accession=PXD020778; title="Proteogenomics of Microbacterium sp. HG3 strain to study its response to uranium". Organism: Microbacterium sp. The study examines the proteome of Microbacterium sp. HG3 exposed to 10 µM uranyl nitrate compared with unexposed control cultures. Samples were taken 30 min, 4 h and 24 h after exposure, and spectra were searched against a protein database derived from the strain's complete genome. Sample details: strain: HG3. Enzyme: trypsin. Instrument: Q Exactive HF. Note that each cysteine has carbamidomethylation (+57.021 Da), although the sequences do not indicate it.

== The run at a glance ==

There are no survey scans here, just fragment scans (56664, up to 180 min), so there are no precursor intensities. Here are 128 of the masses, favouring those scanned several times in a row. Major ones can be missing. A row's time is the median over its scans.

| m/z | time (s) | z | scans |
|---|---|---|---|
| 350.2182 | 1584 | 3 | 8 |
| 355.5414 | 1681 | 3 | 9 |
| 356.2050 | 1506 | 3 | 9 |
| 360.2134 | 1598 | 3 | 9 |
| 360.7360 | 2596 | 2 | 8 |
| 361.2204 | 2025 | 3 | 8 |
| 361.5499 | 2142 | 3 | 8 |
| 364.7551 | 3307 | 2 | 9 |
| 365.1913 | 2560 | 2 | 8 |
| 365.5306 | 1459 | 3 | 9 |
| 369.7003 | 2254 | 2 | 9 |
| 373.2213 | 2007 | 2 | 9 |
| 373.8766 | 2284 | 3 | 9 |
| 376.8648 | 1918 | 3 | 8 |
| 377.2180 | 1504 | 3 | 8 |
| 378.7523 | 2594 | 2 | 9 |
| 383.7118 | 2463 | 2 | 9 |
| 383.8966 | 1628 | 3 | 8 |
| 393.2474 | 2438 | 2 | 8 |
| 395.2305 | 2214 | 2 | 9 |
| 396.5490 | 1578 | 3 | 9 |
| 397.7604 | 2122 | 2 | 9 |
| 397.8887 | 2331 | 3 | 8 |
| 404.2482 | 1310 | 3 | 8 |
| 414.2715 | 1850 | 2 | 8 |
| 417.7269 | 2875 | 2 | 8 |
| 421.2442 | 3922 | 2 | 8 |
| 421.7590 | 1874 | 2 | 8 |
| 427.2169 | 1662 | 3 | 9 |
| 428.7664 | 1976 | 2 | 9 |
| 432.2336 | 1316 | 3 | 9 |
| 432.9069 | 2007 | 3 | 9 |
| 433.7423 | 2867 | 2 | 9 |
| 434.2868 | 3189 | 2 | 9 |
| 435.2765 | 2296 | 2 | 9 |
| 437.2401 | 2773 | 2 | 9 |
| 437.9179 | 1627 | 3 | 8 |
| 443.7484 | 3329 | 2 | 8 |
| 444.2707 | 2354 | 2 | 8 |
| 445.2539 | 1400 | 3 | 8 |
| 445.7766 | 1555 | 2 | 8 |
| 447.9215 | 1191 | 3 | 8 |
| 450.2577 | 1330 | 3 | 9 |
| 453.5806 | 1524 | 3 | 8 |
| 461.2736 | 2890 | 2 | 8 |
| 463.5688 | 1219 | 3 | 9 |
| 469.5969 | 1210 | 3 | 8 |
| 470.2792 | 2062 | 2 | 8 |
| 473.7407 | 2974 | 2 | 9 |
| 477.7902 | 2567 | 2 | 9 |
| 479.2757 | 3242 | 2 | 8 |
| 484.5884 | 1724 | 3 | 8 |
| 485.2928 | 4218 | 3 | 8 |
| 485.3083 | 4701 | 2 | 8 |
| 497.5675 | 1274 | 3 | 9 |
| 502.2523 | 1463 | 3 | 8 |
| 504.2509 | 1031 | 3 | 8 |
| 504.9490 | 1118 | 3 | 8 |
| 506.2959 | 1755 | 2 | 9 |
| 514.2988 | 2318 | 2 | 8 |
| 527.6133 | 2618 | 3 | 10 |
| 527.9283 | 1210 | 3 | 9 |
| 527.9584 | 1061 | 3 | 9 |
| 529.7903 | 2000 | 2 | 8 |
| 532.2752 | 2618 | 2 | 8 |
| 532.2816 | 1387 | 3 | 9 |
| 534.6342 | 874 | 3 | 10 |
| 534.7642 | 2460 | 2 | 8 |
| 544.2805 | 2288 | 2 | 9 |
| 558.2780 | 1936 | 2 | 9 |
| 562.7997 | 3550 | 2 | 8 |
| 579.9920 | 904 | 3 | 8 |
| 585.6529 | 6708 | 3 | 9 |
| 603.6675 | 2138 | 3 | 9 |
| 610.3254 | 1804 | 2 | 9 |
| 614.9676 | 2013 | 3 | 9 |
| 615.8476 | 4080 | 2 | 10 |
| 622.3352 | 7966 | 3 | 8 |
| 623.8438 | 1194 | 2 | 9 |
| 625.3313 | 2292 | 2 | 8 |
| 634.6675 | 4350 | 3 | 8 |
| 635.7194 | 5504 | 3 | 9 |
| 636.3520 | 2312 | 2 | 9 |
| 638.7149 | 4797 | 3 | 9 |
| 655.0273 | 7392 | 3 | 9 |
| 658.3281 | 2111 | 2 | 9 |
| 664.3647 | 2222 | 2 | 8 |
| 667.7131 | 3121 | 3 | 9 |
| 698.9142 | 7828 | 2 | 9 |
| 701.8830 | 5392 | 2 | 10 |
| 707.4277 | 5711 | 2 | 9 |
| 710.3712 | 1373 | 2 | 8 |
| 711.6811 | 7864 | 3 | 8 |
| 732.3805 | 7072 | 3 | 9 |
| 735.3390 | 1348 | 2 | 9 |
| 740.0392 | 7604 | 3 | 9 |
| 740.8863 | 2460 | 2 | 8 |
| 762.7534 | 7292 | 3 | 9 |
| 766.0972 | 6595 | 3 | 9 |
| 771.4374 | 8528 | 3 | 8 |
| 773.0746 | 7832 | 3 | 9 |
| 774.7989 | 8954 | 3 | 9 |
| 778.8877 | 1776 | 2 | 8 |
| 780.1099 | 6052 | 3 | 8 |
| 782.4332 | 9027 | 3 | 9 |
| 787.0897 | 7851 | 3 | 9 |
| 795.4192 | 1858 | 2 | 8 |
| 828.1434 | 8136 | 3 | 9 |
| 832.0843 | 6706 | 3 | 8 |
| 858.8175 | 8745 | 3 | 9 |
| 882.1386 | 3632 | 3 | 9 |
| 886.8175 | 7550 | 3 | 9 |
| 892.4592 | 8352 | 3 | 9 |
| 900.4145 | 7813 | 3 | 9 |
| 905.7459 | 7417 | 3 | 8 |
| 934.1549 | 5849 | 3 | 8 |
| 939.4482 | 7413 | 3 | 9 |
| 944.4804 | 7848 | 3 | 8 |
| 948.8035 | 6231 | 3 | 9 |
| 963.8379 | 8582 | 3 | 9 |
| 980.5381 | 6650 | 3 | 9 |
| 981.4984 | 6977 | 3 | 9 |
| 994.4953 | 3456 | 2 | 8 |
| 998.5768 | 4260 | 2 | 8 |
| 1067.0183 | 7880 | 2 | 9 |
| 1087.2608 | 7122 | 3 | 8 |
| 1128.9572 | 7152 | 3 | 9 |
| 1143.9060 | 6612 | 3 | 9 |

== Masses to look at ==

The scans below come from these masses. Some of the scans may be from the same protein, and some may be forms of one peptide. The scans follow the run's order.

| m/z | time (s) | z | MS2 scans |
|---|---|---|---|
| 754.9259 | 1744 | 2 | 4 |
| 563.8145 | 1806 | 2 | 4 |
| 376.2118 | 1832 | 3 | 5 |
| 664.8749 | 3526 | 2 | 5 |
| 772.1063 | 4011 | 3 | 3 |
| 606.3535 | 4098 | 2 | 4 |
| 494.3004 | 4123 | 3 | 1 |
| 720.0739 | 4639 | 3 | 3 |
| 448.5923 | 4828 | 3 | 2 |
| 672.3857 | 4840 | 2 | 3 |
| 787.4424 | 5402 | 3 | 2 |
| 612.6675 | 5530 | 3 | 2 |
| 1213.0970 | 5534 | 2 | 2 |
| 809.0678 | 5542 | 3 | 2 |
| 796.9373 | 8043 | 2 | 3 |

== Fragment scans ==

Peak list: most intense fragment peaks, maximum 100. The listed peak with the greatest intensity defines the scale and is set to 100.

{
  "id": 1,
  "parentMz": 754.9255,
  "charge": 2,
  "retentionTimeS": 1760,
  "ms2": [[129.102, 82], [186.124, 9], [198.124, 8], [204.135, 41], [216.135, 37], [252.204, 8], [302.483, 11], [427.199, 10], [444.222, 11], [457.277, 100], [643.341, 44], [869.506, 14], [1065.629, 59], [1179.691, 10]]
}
Rank 1: SKNNPVLIGEPGVGK [99%]
Source protein: ATP-dependent Clp protease ATP-binding subunit (PWF71_14845, A0AAJ5VA97, Microbacterium maritypicum)
Peaks accounted for:
- y2, 204.135
- y5, 457.277
- y7, 643.341
- y9, 869.506
- y11, 1065.629
- b2, 216.135
- b4, 444.222
- y1-H2O, 129.102
- y2-H2O, 186.124
- b2-H2O, 198.124
- b4-NH3, 427.199

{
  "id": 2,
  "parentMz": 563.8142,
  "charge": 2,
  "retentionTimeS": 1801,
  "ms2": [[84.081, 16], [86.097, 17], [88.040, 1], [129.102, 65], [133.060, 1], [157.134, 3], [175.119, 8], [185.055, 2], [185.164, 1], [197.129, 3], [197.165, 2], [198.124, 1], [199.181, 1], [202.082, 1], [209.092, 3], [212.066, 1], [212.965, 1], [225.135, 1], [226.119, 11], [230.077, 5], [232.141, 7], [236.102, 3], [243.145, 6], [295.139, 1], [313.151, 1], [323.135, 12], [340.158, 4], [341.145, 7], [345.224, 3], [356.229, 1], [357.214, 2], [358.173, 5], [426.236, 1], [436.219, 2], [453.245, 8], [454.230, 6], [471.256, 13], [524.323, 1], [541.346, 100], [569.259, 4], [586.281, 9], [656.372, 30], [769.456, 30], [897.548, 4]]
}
Rank 1: DNKLDPVIGR [99%]
Source protein: ATP-dependent Clp protease ATP-binding subunit (PWF71_14845, A0AAJ5VA97, Microbacterium maritypicum)
Peaks accounted for:
- y1, 175.119
- y2, 232.141
- y3, 345.224
- y5, 541.346
- y6, 656.372
- y7, 769.456
- y8, 897.548
- b2, 230.077
- b3, 358.173
- b4, 471.256
- b5, 586.281
- y5-NH3, 524.323
- b2-H2O, 212.066
- b3-H2O, 340.158
- b3-NH3, 341.145
- b4-H2O, 453.245
- b4-NH3, 454.230
- b5-NH3, 569.259
- a1, 88.040
- a2, 202.082
- int PV, 197.129
- int NK, 243.145
- int NKL, 356.229
- int KLD, 357.214
- imm(K-NH3), 84.081
- imm(L/I), 86.097

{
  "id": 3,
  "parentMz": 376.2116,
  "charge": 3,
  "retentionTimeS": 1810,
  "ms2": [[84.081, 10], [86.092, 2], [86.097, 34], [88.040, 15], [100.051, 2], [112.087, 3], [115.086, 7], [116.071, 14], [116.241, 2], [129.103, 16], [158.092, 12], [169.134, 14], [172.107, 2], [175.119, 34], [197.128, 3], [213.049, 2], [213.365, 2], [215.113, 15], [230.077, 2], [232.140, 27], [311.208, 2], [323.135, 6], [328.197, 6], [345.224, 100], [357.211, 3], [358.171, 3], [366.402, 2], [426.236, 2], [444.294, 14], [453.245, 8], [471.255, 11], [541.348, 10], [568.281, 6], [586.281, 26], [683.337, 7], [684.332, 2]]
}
Same neutral mass as scan 2, in a different charge state and at about the same time. Recurring here: that scan's b2, b3, b4, b5, y1, y2, y3 and y5.
Rank 1: DNKLDPVIGR [99%]
Source protein: ATP-dependent Clp protease ATP-binding subunit (PWF71_14845, A0AAJ5VA97, Microbacterium maritypicum)
Peaks accounted for:
- y1, 175.119
- y2, 232.140
- y3, 345.224
- y4, 444.294
- y5, 541.348
- b2, 230.077
- b3, 358.171
- b4, 471.255
- b5, 586.281
- b6, 683.337
- y1-NH3, 158.092
- y2-NH3, 215.113
- y3-NH3, 328.197
- b2-NH3, 213.049
- b4-H2O, 453.245
- a1, 88.040
- int PV-CO, 169.134
- int PV, 197.128
- int KLD, 357.211
- imm(K-NH3), 84.081
- imm(L/I), 86.097
- imm(R-NH3), 112.087

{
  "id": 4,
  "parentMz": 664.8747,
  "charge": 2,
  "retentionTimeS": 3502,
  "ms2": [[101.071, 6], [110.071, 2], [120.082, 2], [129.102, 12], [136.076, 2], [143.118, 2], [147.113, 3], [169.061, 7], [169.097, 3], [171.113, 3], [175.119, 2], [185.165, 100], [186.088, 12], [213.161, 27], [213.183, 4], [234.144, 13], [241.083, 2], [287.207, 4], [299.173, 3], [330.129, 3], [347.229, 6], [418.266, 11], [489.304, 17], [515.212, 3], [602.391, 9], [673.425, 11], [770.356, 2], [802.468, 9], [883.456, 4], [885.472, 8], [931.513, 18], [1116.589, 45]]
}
Rank 1: VIGQEEAIAALSK [99%]
Source protein: ATP-dependent Clp protease ATP-binding subunit (PWF71_14845, A0AAJ5VA97, Microbacterium maritypicum)
Peaks accounted for:
- y1, 147.113
- y2, 234.144
- y3, 347.229
- y4, 418.266
- y5, 489.304
- y6, 602.391
- y7, 673.425
- y8, 802.468
- y9, 931.513
- y11, 1116.589
- b2, 213.161
- y1-H2O, 129.102
- a2, 185.165
- int IG-CO, 143.118
- int IG, 171.113
- int GQ, 186.088
- int IGQ, 299.173
- int EEA, 330.129
- imm(Q), 101.071

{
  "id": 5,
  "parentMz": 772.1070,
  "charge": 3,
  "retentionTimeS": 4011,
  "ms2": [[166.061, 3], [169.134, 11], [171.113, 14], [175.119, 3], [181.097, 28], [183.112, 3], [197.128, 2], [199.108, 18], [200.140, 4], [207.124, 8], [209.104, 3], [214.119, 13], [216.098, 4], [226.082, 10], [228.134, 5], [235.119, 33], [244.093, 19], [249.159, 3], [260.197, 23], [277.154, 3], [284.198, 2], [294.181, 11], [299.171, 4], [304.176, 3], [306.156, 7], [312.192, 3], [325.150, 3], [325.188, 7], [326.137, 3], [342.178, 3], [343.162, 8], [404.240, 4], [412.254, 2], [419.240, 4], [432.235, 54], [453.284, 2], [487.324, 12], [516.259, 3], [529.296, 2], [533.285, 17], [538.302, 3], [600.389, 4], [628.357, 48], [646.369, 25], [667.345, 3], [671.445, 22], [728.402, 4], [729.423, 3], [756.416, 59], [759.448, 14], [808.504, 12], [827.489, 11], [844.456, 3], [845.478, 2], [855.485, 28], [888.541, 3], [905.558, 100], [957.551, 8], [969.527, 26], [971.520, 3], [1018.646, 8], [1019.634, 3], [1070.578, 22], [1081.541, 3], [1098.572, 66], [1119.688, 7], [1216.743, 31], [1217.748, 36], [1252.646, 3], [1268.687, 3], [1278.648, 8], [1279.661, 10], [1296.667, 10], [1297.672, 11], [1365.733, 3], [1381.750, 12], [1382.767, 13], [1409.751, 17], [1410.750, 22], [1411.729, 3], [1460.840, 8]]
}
Rank 1: RFQPVQVNEPTLPHAINILK [99%]
Source protein: ATP-dependent Clp protease ATP-binding subunit (PWF71_14845, A0AAJ5VA97, Microbacterium maritypicum)
Peaks accounted for:
- y2, 260.197
- y4, 487.324
- y6, 671.445
- y7, 808.504
- y8, 905.558
- y8^2, 453.284
- y9, 1018.646
- y10, 1119.688
- y11, 1216.743
- b2, 304.176
- b3, 432.235
- b5, 628.357
- b6, 756.416
- b7, 855.485
- b8, 969.527
- b9, 1098.572
- b11, 1296.667
- b12, 1409.751
- b17^2, 971.520
- b7-H2O^2, 419.240
- b9-NH3, 1081.541
- a3, 404.240
- a7, 827.489
- a9, 1070.578
- int PV-CO, 169.134
- int PT-CO, 171.113
- int PT-H2O, 181.097
- int PV, 197.128
- int PT, 199.108
- int VQ-CO, 200.140
- int PH-CO, 207.124
- int HA, 209.104
- int VN, 214.119
- int NE-CO, 216.098
- int NE-H2O, 226.082
- int VQ, 228.134
- int PH, 235.119
- int NE, 244.093
- int PTL-H2O, 294.181
- int AIN, 299.171
- int PHA, 306.156
- int PTL, 312.192
- int VNE-H2O, 325.150
- int QPV, 325.188
- int QVN, 342.178
- int VNE, 343.162
- int AINI, 412.254
- int PHAIN, 533.285
- int PVQVN, 538.302
- int PHAINI, 646.369
- int PVQVNE, 667.345
- y11+i, 1217.748
- b11+i, 1297.672
- b12+i, 1410.750

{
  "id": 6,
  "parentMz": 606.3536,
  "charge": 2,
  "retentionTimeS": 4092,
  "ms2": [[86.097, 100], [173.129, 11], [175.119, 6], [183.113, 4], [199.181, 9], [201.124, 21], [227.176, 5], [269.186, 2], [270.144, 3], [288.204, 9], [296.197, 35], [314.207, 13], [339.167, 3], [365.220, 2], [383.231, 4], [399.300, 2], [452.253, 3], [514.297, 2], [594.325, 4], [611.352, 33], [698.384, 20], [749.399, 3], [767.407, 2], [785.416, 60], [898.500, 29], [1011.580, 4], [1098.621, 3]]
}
Rank 1: LSILSSPPELR [99%]
Source protein: ATP-dependent Clp protease ATP-binding subunit (PWF71_14845, A0AAJ5VA97, Microbacterium maritypicum)
Peaks accounted for:
- y1, 175.119
- y2, 288.204
- y4, 514.297
- y5, 611.352
- y6, 698.384
- y7, 785.416
- y8, 898.500
- y9, 1011.580
- y10, 1098.621
- b2, 201.124
- b3, 314.207
- y5-NH3, 594.325
- y7-H2O, 767.407
- b2-H2O, 183.113
- b3-H2O, 296.197
- a2, 173.129
- int IL-CO, 199.181
- int IL, 227.176
- imm(L/I), 86.097

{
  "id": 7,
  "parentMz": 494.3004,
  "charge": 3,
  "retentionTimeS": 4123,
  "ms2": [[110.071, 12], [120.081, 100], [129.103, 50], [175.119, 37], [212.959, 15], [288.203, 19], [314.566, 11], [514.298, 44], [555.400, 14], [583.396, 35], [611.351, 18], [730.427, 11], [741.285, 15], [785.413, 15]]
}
Against scan 6, the neutral mass is about 269.19 Da heavier. The peaks in common include scan 6's y1, y2, y4, y5 and y7. Moved by the same mass: that scan's b3 to 583.396 (b5 here).
Rank 1: LRLSILSSPPELR [99%]
Source protein: ATP-dependent Clp protease ATP-binding subunit (PWF71_14845, A0AAJ5VA97, Microbacterium maritypicum)
Peaks accounted for:
- y1, 175.119
- y2, 288.203
- y4, 514.298
- y5, 611.351
- y7, 785.413
- b5, 583.396
- a5, 555.400

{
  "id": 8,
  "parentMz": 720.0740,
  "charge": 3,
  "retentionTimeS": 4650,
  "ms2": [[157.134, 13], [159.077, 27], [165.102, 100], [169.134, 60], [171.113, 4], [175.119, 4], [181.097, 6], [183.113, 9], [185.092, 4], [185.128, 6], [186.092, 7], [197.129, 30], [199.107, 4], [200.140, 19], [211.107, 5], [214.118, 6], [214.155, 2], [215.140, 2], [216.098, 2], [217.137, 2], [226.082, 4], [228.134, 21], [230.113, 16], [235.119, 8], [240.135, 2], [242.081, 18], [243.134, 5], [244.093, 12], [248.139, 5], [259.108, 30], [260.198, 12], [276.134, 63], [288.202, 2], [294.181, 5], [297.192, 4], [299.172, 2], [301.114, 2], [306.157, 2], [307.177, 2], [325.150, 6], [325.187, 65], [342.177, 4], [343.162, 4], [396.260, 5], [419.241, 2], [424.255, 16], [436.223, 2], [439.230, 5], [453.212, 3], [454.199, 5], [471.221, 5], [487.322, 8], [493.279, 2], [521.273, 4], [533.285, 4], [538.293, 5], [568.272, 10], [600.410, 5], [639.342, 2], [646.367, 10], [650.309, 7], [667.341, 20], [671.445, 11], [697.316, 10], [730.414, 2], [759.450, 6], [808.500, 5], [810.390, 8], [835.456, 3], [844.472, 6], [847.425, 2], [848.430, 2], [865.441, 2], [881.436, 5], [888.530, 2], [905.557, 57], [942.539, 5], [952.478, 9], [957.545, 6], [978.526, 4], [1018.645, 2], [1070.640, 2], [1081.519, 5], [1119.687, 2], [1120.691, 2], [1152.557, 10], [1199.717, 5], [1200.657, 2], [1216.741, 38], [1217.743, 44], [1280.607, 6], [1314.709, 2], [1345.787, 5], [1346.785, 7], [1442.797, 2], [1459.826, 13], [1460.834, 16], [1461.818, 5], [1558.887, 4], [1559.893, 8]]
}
Relative to scan 5, this peptide measures about 156.10 Da lighter. The peaks in common include scan 5's y2, y4, y6, y7, y8, y9, y10 and y11. Moved by the same mass: scan 5's b3 to 276.134 (b2 here).
Rank 1: FQPVQVNEPTLPHAINILK [99%]
Source protein: ATP-dependent Clp protease ATP-binding subunit (PWF71_14845, A0AAJ5VA97, Microbacterium maritypicum)
Peaks accounted for:
- y2, 260.198
- y4, 487.322
- y5, 600.410
- y6, 671.445
- y7, 808.500
- y8, 905.557
- y9, 1018.645
- y10, 1119.687
- y11, 1216.741
- y12, 1345.787
- y13, 1459.826
- y13^2, 730.414
- y14, 1558.887
- b2, 276.134
- y8-NH3, 888.530
- y11-NH3, 1199.717
- y13-NH3, 1442.797
- y15-NH3^2, 835.456
- b2-NH3, 259.108
- a2, 248.139
- int AIN, 299.172
- int PHA, 306.157
- int VNE-H2O, 325.150
- int QPV, 325.187
- int QVN, 342.177
- int VNE, 343.162
- int LPHA, 419.241
- int PVQV, 424.255
- int QVNE, 471.221
- int PHAIN, 533.285
- int PHAINI, 646.367
- int PVQVNE, 667.341
- y10+i, 1120.691
- y11+i, 1217.743
- y12+i, 1346.785
- y13+i, 1460.834

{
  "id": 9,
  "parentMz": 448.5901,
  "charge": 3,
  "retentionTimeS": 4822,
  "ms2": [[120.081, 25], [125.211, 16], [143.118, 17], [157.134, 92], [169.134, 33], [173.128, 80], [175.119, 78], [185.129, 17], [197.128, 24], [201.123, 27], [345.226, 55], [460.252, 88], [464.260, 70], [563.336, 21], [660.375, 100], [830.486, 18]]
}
Rank 1: ALESLGISLDAVR [99%]
Source protein: ATP-dependent Clp protease ATP-binding subunit (PWF71_14845, A0AAJ5VA97, Microbacterium maritypicum)
Peaks accounted for:
- y1, 175.119
- y3, 345.226
- y4, 460.252
- y6, 660.375
- y8, 830.486
- b2, 185.129
- a2, 157.134
- int SL-CO, 173.128
- int SL, 201.123

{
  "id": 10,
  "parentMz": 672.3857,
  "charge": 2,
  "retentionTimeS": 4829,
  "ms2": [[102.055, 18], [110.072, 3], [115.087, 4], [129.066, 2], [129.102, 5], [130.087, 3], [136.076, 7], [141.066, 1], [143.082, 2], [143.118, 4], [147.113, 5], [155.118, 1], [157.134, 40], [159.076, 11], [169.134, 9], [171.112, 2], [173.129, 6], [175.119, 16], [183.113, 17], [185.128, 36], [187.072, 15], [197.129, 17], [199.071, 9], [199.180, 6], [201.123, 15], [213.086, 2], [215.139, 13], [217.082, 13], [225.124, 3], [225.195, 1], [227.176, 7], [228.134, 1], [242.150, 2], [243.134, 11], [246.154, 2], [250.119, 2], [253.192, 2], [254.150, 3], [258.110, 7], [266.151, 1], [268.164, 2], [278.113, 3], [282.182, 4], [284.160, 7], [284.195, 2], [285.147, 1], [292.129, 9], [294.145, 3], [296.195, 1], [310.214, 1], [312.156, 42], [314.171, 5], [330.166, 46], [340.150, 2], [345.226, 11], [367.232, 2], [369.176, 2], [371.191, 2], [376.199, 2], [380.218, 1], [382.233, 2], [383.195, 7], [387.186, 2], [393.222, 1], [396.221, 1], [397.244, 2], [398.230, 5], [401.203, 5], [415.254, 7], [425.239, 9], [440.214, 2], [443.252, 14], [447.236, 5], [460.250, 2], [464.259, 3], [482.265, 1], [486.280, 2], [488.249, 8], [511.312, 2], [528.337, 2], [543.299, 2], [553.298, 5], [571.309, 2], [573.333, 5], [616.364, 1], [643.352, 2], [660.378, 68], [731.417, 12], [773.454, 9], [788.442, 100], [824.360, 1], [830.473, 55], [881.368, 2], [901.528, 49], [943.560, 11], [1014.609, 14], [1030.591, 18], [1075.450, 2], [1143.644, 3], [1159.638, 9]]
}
Same neutral mass as scan 9, at another charge and at about the same time. Recurring here: scan 9's b2, y1, y3, y4 and y8.
Rank 1: ALESLGISLDAVR [90%]
Source protein: ATP-dependent Clp protease ATP-binding subunit (PWF71_14845, A0AAJ5VA97, Microbacterium maritypicum)
Peaks accounted for:
- y1, 175.119
- y3, 345.226
- y4, 460.250
- y5, 573.333
- y7, 773.454
- y8, 830.473
- y9, 943.560
- y10, 1030.591
- y11, 1159.638
- b2, 185.128
- b3, 314.171
- b4, 401.203
- b6, 571.309
- b4-H2O, 383.195
- b6-H2O, 553.298
- a2, 157.134
- int LGI, 284.195
- int ESLG, 387.186
- imm(E), 102.055
Likely also present: LSELLGAPVAFAR/2 at m/z 672.39, with b2 201.123, y2 246.154, b3 330.166, y3 393.222, b4 443.252, y4 464.259, y7 731.417, y8 788.442, y9 901.528, y10 1014.609

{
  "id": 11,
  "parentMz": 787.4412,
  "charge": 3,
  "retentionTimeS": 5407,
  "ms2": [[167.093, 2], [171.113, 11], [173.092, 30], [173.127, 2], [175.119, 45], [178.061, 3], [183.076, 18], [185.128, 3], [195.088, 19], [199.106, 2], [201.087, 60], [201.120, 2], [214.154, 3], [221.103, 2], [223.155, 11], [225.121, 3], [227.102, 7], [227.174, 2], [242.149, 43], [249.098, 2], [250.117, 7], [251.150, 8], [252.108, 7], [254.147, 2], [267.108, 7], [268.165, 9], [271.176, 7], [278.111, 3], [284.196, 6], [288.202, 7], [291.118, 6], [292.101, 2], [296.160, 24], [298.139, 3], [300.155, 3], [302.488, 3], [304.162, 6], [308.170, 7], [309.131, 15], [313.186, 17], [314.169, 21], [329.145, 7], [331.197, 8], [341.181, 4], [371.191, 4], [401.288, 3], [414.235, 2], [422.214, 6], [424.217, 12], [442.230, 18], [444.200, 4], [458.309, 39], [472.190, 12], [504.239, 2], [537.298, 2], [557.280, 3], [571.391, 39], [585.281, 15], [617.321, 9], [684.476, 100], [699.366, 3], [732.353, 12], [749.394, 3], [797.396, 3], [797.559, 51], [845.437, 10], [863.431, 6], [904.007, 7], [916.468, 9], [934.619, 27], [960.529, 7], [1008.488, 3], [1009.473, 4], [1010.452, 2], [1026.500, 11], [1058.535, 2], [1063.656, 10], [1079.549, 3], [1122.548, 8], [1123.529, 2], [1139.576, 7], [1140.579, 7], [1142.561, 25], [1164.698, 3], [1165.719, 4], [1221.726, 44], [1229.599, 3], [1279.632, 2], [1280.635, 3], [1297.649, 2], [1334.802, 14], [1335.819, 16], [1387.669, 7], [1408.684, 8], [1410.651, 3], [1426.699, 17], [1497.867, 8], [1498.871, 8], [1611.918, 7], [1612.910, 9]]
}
Rank 1: EALQLGHNYIGTEHILLGLIR [99%]
Source protein: ATP-dependent Clp protease ATP-binding subunit (PWF71_14845, A0AAJ5VA97, Microbacterium maritypicum)
Peaks accounted for:
- y1, 175.119
- y2, 288.202
- y3, 401.288
- y4, 458.309
- y5, 571.391
- y6, 684.476
- y7, 797.559
- y8, 934.619
- y9, 1063.656
- y10, 1164.698
- y11, 1221.726
- y12, 1334.802
- y13, 1497.867
- y14, 1611.918
- b2, 201.087
- b3, 314.169
- b4, 442.230
- b7, 749.394
- b8, 863.431
- b9, 1026.500
- b10, 1139.576
- b12, 1297.649
- b13, 1426.699
- y2-NH3, 271.176
- b2-H2O, 183.076
- b3-H2O, 296.160
- b4-H2O, 424.217
- b5-H2O, 537.298
- b8-H2O, 845.437
- b9-H2O, 1008.488
- b9-NH3, 1009.473
- b10-NH3, 1122.548
- b12-H2O, 1279.632
- b12-NH3, 1280.635
- b13-H2O, 1408.684
- a2, 173.092
- a4, 414.235
- int GH-CO, 167.093
- int LG, 171.113
- int AL, 185.128
- int GH, 195.088
- int LQ-CO, 214.154
- int HI-CO, 223.155
- int IL, 227.174
- int LQ, 242.149
- int EH-H2O, 249.098
- int NY-CO, 250.117
- int HI, 251.150
- int HN, 252.108
- int EH, 267.108
- int NY, 278.111
- int LLG, 284.196
- int LGH, 308.170
- int GHN, 309.131
- int ALQ, 313.186
- int LGHN, 422.214
- int GHNY, 472.190
- b10+i, 1140.579
- y13+i, 1498.871
- y14+i, 1612.910

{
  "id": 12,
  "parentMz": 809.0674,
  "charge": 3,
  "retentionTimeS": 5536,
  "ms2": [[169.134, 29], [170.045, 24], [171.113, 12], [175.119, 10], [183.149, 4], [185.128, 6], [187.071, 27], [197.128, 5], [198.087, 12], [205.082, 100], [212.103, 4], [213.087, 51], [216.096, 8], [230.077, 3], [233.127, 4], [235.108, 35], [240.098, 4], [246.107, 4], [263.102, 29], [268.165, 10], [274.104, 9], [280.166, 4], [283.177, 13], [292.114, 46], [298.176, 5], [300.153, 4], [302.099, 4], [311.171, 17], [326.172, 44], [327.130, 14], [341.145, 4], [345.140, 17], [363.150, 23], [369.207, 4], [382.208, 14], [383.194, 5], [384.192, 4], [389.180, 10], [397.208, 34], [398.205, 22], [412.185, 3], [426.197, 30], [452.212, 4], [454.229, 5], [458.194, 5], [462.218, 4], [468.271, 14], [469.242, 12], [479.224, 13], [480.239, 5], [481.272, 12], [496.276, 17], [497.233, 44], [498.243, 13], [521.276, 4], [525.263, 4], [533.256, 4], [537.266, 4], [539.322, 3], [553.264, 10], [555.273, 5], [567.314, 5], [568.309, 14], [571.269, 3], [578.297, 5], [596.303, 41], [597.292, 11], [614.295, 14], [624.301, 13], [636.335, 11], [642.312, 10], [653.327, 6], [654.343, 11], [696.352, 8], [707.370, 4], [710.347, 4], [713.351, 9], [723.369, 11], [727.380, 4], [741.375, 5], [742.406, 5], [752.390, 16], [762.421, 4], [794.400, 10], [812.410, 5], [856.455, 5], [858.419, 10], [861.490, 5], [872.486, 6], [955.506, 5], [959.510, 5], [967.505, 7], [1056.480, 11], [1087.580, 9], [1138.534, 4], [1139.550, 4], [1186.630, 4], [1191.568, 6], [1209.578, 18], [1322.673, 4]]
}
Rank 1: DGGPVAVGVNTGGGAISGTPDLAVASGE [99%]
Source protein: a variant or close relative of ATP-dependent Clp protease ATP-binding subunit (PWF71_14845, A0AAJ5VA97, Microbacterium maritypicum)
Peaks accounted for:
- y2, 205.082
- y3, 292.114
- y4, 363.150
- y5, 462.218
- y6, 533.256
- y9, 858.419
- b3, 230.077
- b4, 327.130
- b5, 426.197
- b6, 497.233
- b7, 596.303
- b8, 653.327
- b9, 752.390
- b14, 1138.534
- b15, 1209.578
- b16, 1322.673
- y2-H2O, 187.071
- y3-H2O, 274.104
- y4-H2O, 345.140
- b6-H2O, 479.224
- b7-H2O, 578.297
- b15-H2O, 1191.568
- a5, 398.205
- a6, 469.242
- a7, 568.309
- int TGG-H2O, 198.087
- int GGP, 212.103
- int TGG, 216.096
- int SGT, 246.107
- int PVA, 268.165
- int DLA, 300.153
- int GGPV, 311.171
- int PDL, 326.172
- int PDLA, 397.208
- int PDLAV, 496.276
- int PDLAVA, 567.314

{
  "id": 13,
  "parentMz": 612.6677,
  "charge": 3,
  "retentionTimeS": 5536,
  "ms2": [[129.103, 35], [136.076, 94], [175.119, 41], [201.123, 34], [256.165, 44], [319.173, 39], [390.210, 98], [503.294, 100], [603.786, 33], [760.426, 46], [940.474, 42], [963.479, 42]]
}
Rank 1: DKQLYSLDLGSLIAGSR [90%]
Source protein: ATP-dependent Clp protease ATP-binding subunit (PWF71_14845, A0AAJ5VA97, Microbacterium maritypicum)
Peaks accounted for:
- y1, 175.119
- y3, 319.173
- y4, 390.210
- y5, 503.294
- y8, 760.426
- b8, 963.479
- int SL, 201.123
- imm(Y), 136.076

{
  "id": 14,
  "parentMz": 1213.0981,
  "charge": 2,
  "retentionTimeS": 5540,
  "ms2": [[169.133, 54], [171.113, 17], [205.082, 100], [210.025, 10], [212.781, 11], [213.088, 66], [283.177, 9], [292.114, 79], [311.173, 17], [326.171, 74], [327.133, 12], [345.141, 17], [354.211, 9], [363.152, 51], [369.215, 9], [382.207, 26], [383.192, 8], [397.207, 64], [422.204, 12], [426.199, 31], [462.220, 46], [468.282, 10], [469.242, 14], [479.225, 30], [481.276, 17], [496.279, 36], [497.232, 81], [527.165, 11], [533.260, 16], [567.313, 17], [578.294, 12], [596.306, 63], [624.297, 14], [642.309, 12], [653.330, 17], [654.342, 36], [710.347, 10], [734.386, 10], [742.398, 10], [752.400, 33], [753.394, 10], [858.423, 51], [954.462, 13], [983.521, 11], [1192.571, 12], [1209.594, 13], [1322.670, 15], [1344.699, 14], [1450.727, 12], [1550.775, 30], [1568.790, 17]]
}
Same neutral mass as scan 12, at another charge and at about the same time. The peaks in common include that scan's b15, b16, y2, y3, y4, y5, y6 and y9.
Rank 1: DGGPVAVGVNTGGGAISGTPDLAVASGE [99%]
Source protein: a variant or close relative of ATP-dependent Clp protease ATP-binding subunit (PWF71_14845, A0AAJ5VA97, Microbacterium maritypicum)
Peaks accounted for:
- y2, 205.082
- y3, 292.114
- y4, 363.152
- y5, 462.220
- y6, 533.260
- y9, 858.423
- b4, 327.133
- b5, 426.199
- b6, 497.232
- b7, 596.306
- b8, 653.330
- b9, 752.400
- b15, 1209.594
- b16, 1322.670
- y4-H2O, 345.141
- b6-H2O, 479.225
- b7-H2O, 578.294
- b9-H2O, 734.386
- b15-NH3, 1192.571
- a6, 469.242
- int VA, 171.113
- int PD, 213.088
- int GGPV, 311.173
- int PDL, 326.171
- int PDLA, 397.207
- int PDLAV, 496.279
- int PDLAVA, 567.313

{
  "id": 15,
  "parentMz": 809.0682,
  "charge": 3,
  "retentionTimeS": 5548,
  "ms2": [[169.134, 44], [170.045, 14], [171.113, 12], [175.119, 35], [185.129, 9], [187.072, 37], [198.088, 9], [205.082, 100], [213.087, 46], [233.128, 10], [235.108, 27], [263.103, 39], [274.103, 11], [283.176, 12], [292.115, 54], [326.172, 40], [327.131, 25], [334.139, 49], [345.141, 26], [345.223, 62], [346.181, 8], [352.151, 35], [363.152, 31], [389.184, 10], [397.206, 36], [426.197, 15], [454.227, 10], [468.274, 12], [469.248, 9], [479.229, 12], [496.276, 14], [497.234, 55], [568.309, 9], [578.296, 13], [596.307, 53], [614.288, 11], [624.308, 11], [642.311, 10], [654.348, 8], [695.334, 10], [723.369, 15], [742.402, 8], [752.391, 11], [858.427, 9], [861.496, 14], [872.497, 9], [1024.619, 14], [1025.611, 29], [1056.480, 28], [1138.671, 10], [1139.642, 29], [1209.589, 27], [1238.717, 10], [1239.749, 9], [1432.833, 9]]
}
Same neutral mass as scan 14, at another charge and at about the same time. Recurring here: scan 14's b6, b7, b9, b15, y2, y3, y4 and y9.
Rank 1: DGGPVAVGVNTGGGAISGTPDLAVASGE [90%]
Source protein: a variant or close relative of ATP-dependent Clp protease ATP-binding subunit (PWF71_14845, A0AAJ5VA97, Microbacterium maritypicum)
Peaks accounted for:
- y2, 205.082
- y3, 292.115
- y4, 363.152
- y9, 858.427
- b4, 327.131
- b5, 426.197
- b6, 497.234
- b7, 596.307
- b9, 752.391
- b15, 1209.589
- y2-H2O, 187.072
- y3-H2O, 274.103
- y4-H2O, 345.141
- b6-H2O, 479.229
- b7-H2O, 578.296
- a7, 568.309
- int PDL, 326.172
- int PDLA, 397.206
- int PDLAV, 496.276

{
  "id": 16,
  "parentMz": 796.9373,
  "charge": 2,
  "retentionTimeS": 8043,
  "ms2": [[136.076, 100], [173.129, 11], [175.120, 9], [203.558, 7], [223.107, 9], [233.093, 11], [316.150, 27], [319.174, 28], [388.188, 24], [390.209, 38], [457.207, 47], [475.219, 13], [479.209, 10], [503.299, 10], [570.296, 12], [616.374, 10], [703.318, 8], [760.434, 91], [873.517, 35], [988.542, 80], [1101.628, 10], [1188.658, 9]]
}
Relative to scan 13, the neutral mass is about 243.12 Da lighter. The peaks in common include that scan's y1, y3, y4, y5 and y8.
Rank 1: QLYSLDLGSLIAGSR [99%]
Source protein: ATP-dependent Clp protease ATP-binding subunit (PWF71_14845, A0AAJ5VA97, Microbacterium maritypicum)
Peaks accounted for:
- y1, 175.120
- y3, 319.174
- y4, 390.209
- y5, 503.299
- y6, 616.374
- y8, 760.434
- y9, 873.517
- y10, 988.542
- y11, 1101.628
- y12, 1188.658
- b3-NH3, 388.188
- b4-NH3, 475.219
- int SLD, 316.150
- imm(Y), 136.076

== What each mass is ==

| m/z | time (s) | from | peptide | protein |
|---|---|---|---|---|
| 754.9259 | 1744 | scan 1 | SKNNPVLIGEPGVGK | ATP-dependent Clp protease ATP-binding subunit (A0AAJ5VA97) |
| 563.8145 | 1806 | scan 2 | DNKLDPVIGR | ATP-dependent Clp protease ATP-binding subunit (A0AAJ5VA97) |
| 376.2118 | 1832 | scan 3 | DNKLDPVIGR | ATP-dependent Clp protease ATP-binding subunit (A0AAJ5VA97) |
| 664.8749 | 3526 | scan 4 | VIGQEEAIAALSK | ATP-dependent Clp protease ATP-binding subunit (A0AAJ5VA97) |
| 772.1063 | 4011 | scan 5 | RFQPVQVNEPTLPHAINILK | ATP-dependent Clp protease ATP-binding subunit (A0AAJ5VA97) |
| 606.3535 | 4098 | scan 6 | LSILSSPPELR | ATP-dependent Clp protease ATP-binding subunit (A0AAJ5VA97) |
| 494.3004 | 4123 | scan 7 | LRLSILSSPPELR | ATP-dependent Clp protease ATP-binding subunit (A0AAJ5VA97) |
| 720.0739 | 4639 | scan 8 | FQPVQVNEPTLPHAINILK | ATP-dependent Clp protease ATP-binding subunit (A0AAJ5VA97) |
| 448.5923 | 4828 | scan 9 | ALESLGISLDAVR | ATP-dependent Clp protease ATP-binding subunit (A0AAJ5VA97) |
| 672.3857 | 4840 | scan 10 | ALESLGISLDAVR | ATP-dependent Clp protease ATP-binding subunit (A0AAJ5VA97) |
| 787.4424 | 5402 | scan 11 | EALQLGHNYIGTEHILLGLIR | ATP-dependent Clp protease ATP-binding subunit (A0AAJ5VA97) |
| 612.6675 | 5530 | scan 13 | DKQLYSLDLGSLIAGSR | ATP-dependent Clp protease ATP-binding subunit (A0AAJ5VA97) |
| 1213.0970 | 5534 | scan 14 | DGGPVAVGVNTGGGAISGTPDLAVASGE | a variant or close relative of ATP-dependent Clp protease ATP-binding subunit (A0AAJ5VA97) |
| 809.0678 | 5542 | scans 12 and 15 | DGGPVAVGVNTGGGAISGTPDLAVASGE | a variant or close relative of ATP-dependent Clp protease ATP-binding subunit (A0AAJ5VA97) |
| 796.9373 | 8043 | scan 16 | QLYSLDLGSLIAGSR | ATP-dependent Clp protease ATP-binding subunit (A0AAJ5VA97) |

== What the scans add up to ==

- Scans 1, 2, 3, 4, 5, 6, 7, 8, 9, 10, 11, 12, 13, 14, 15 and 16: 12 peptides of ATP-dependent Clp protease ATP-binding subunit (PWF71_14845, A0AAJ5VA97, Microbacterium maritypicum) or of its close relatives.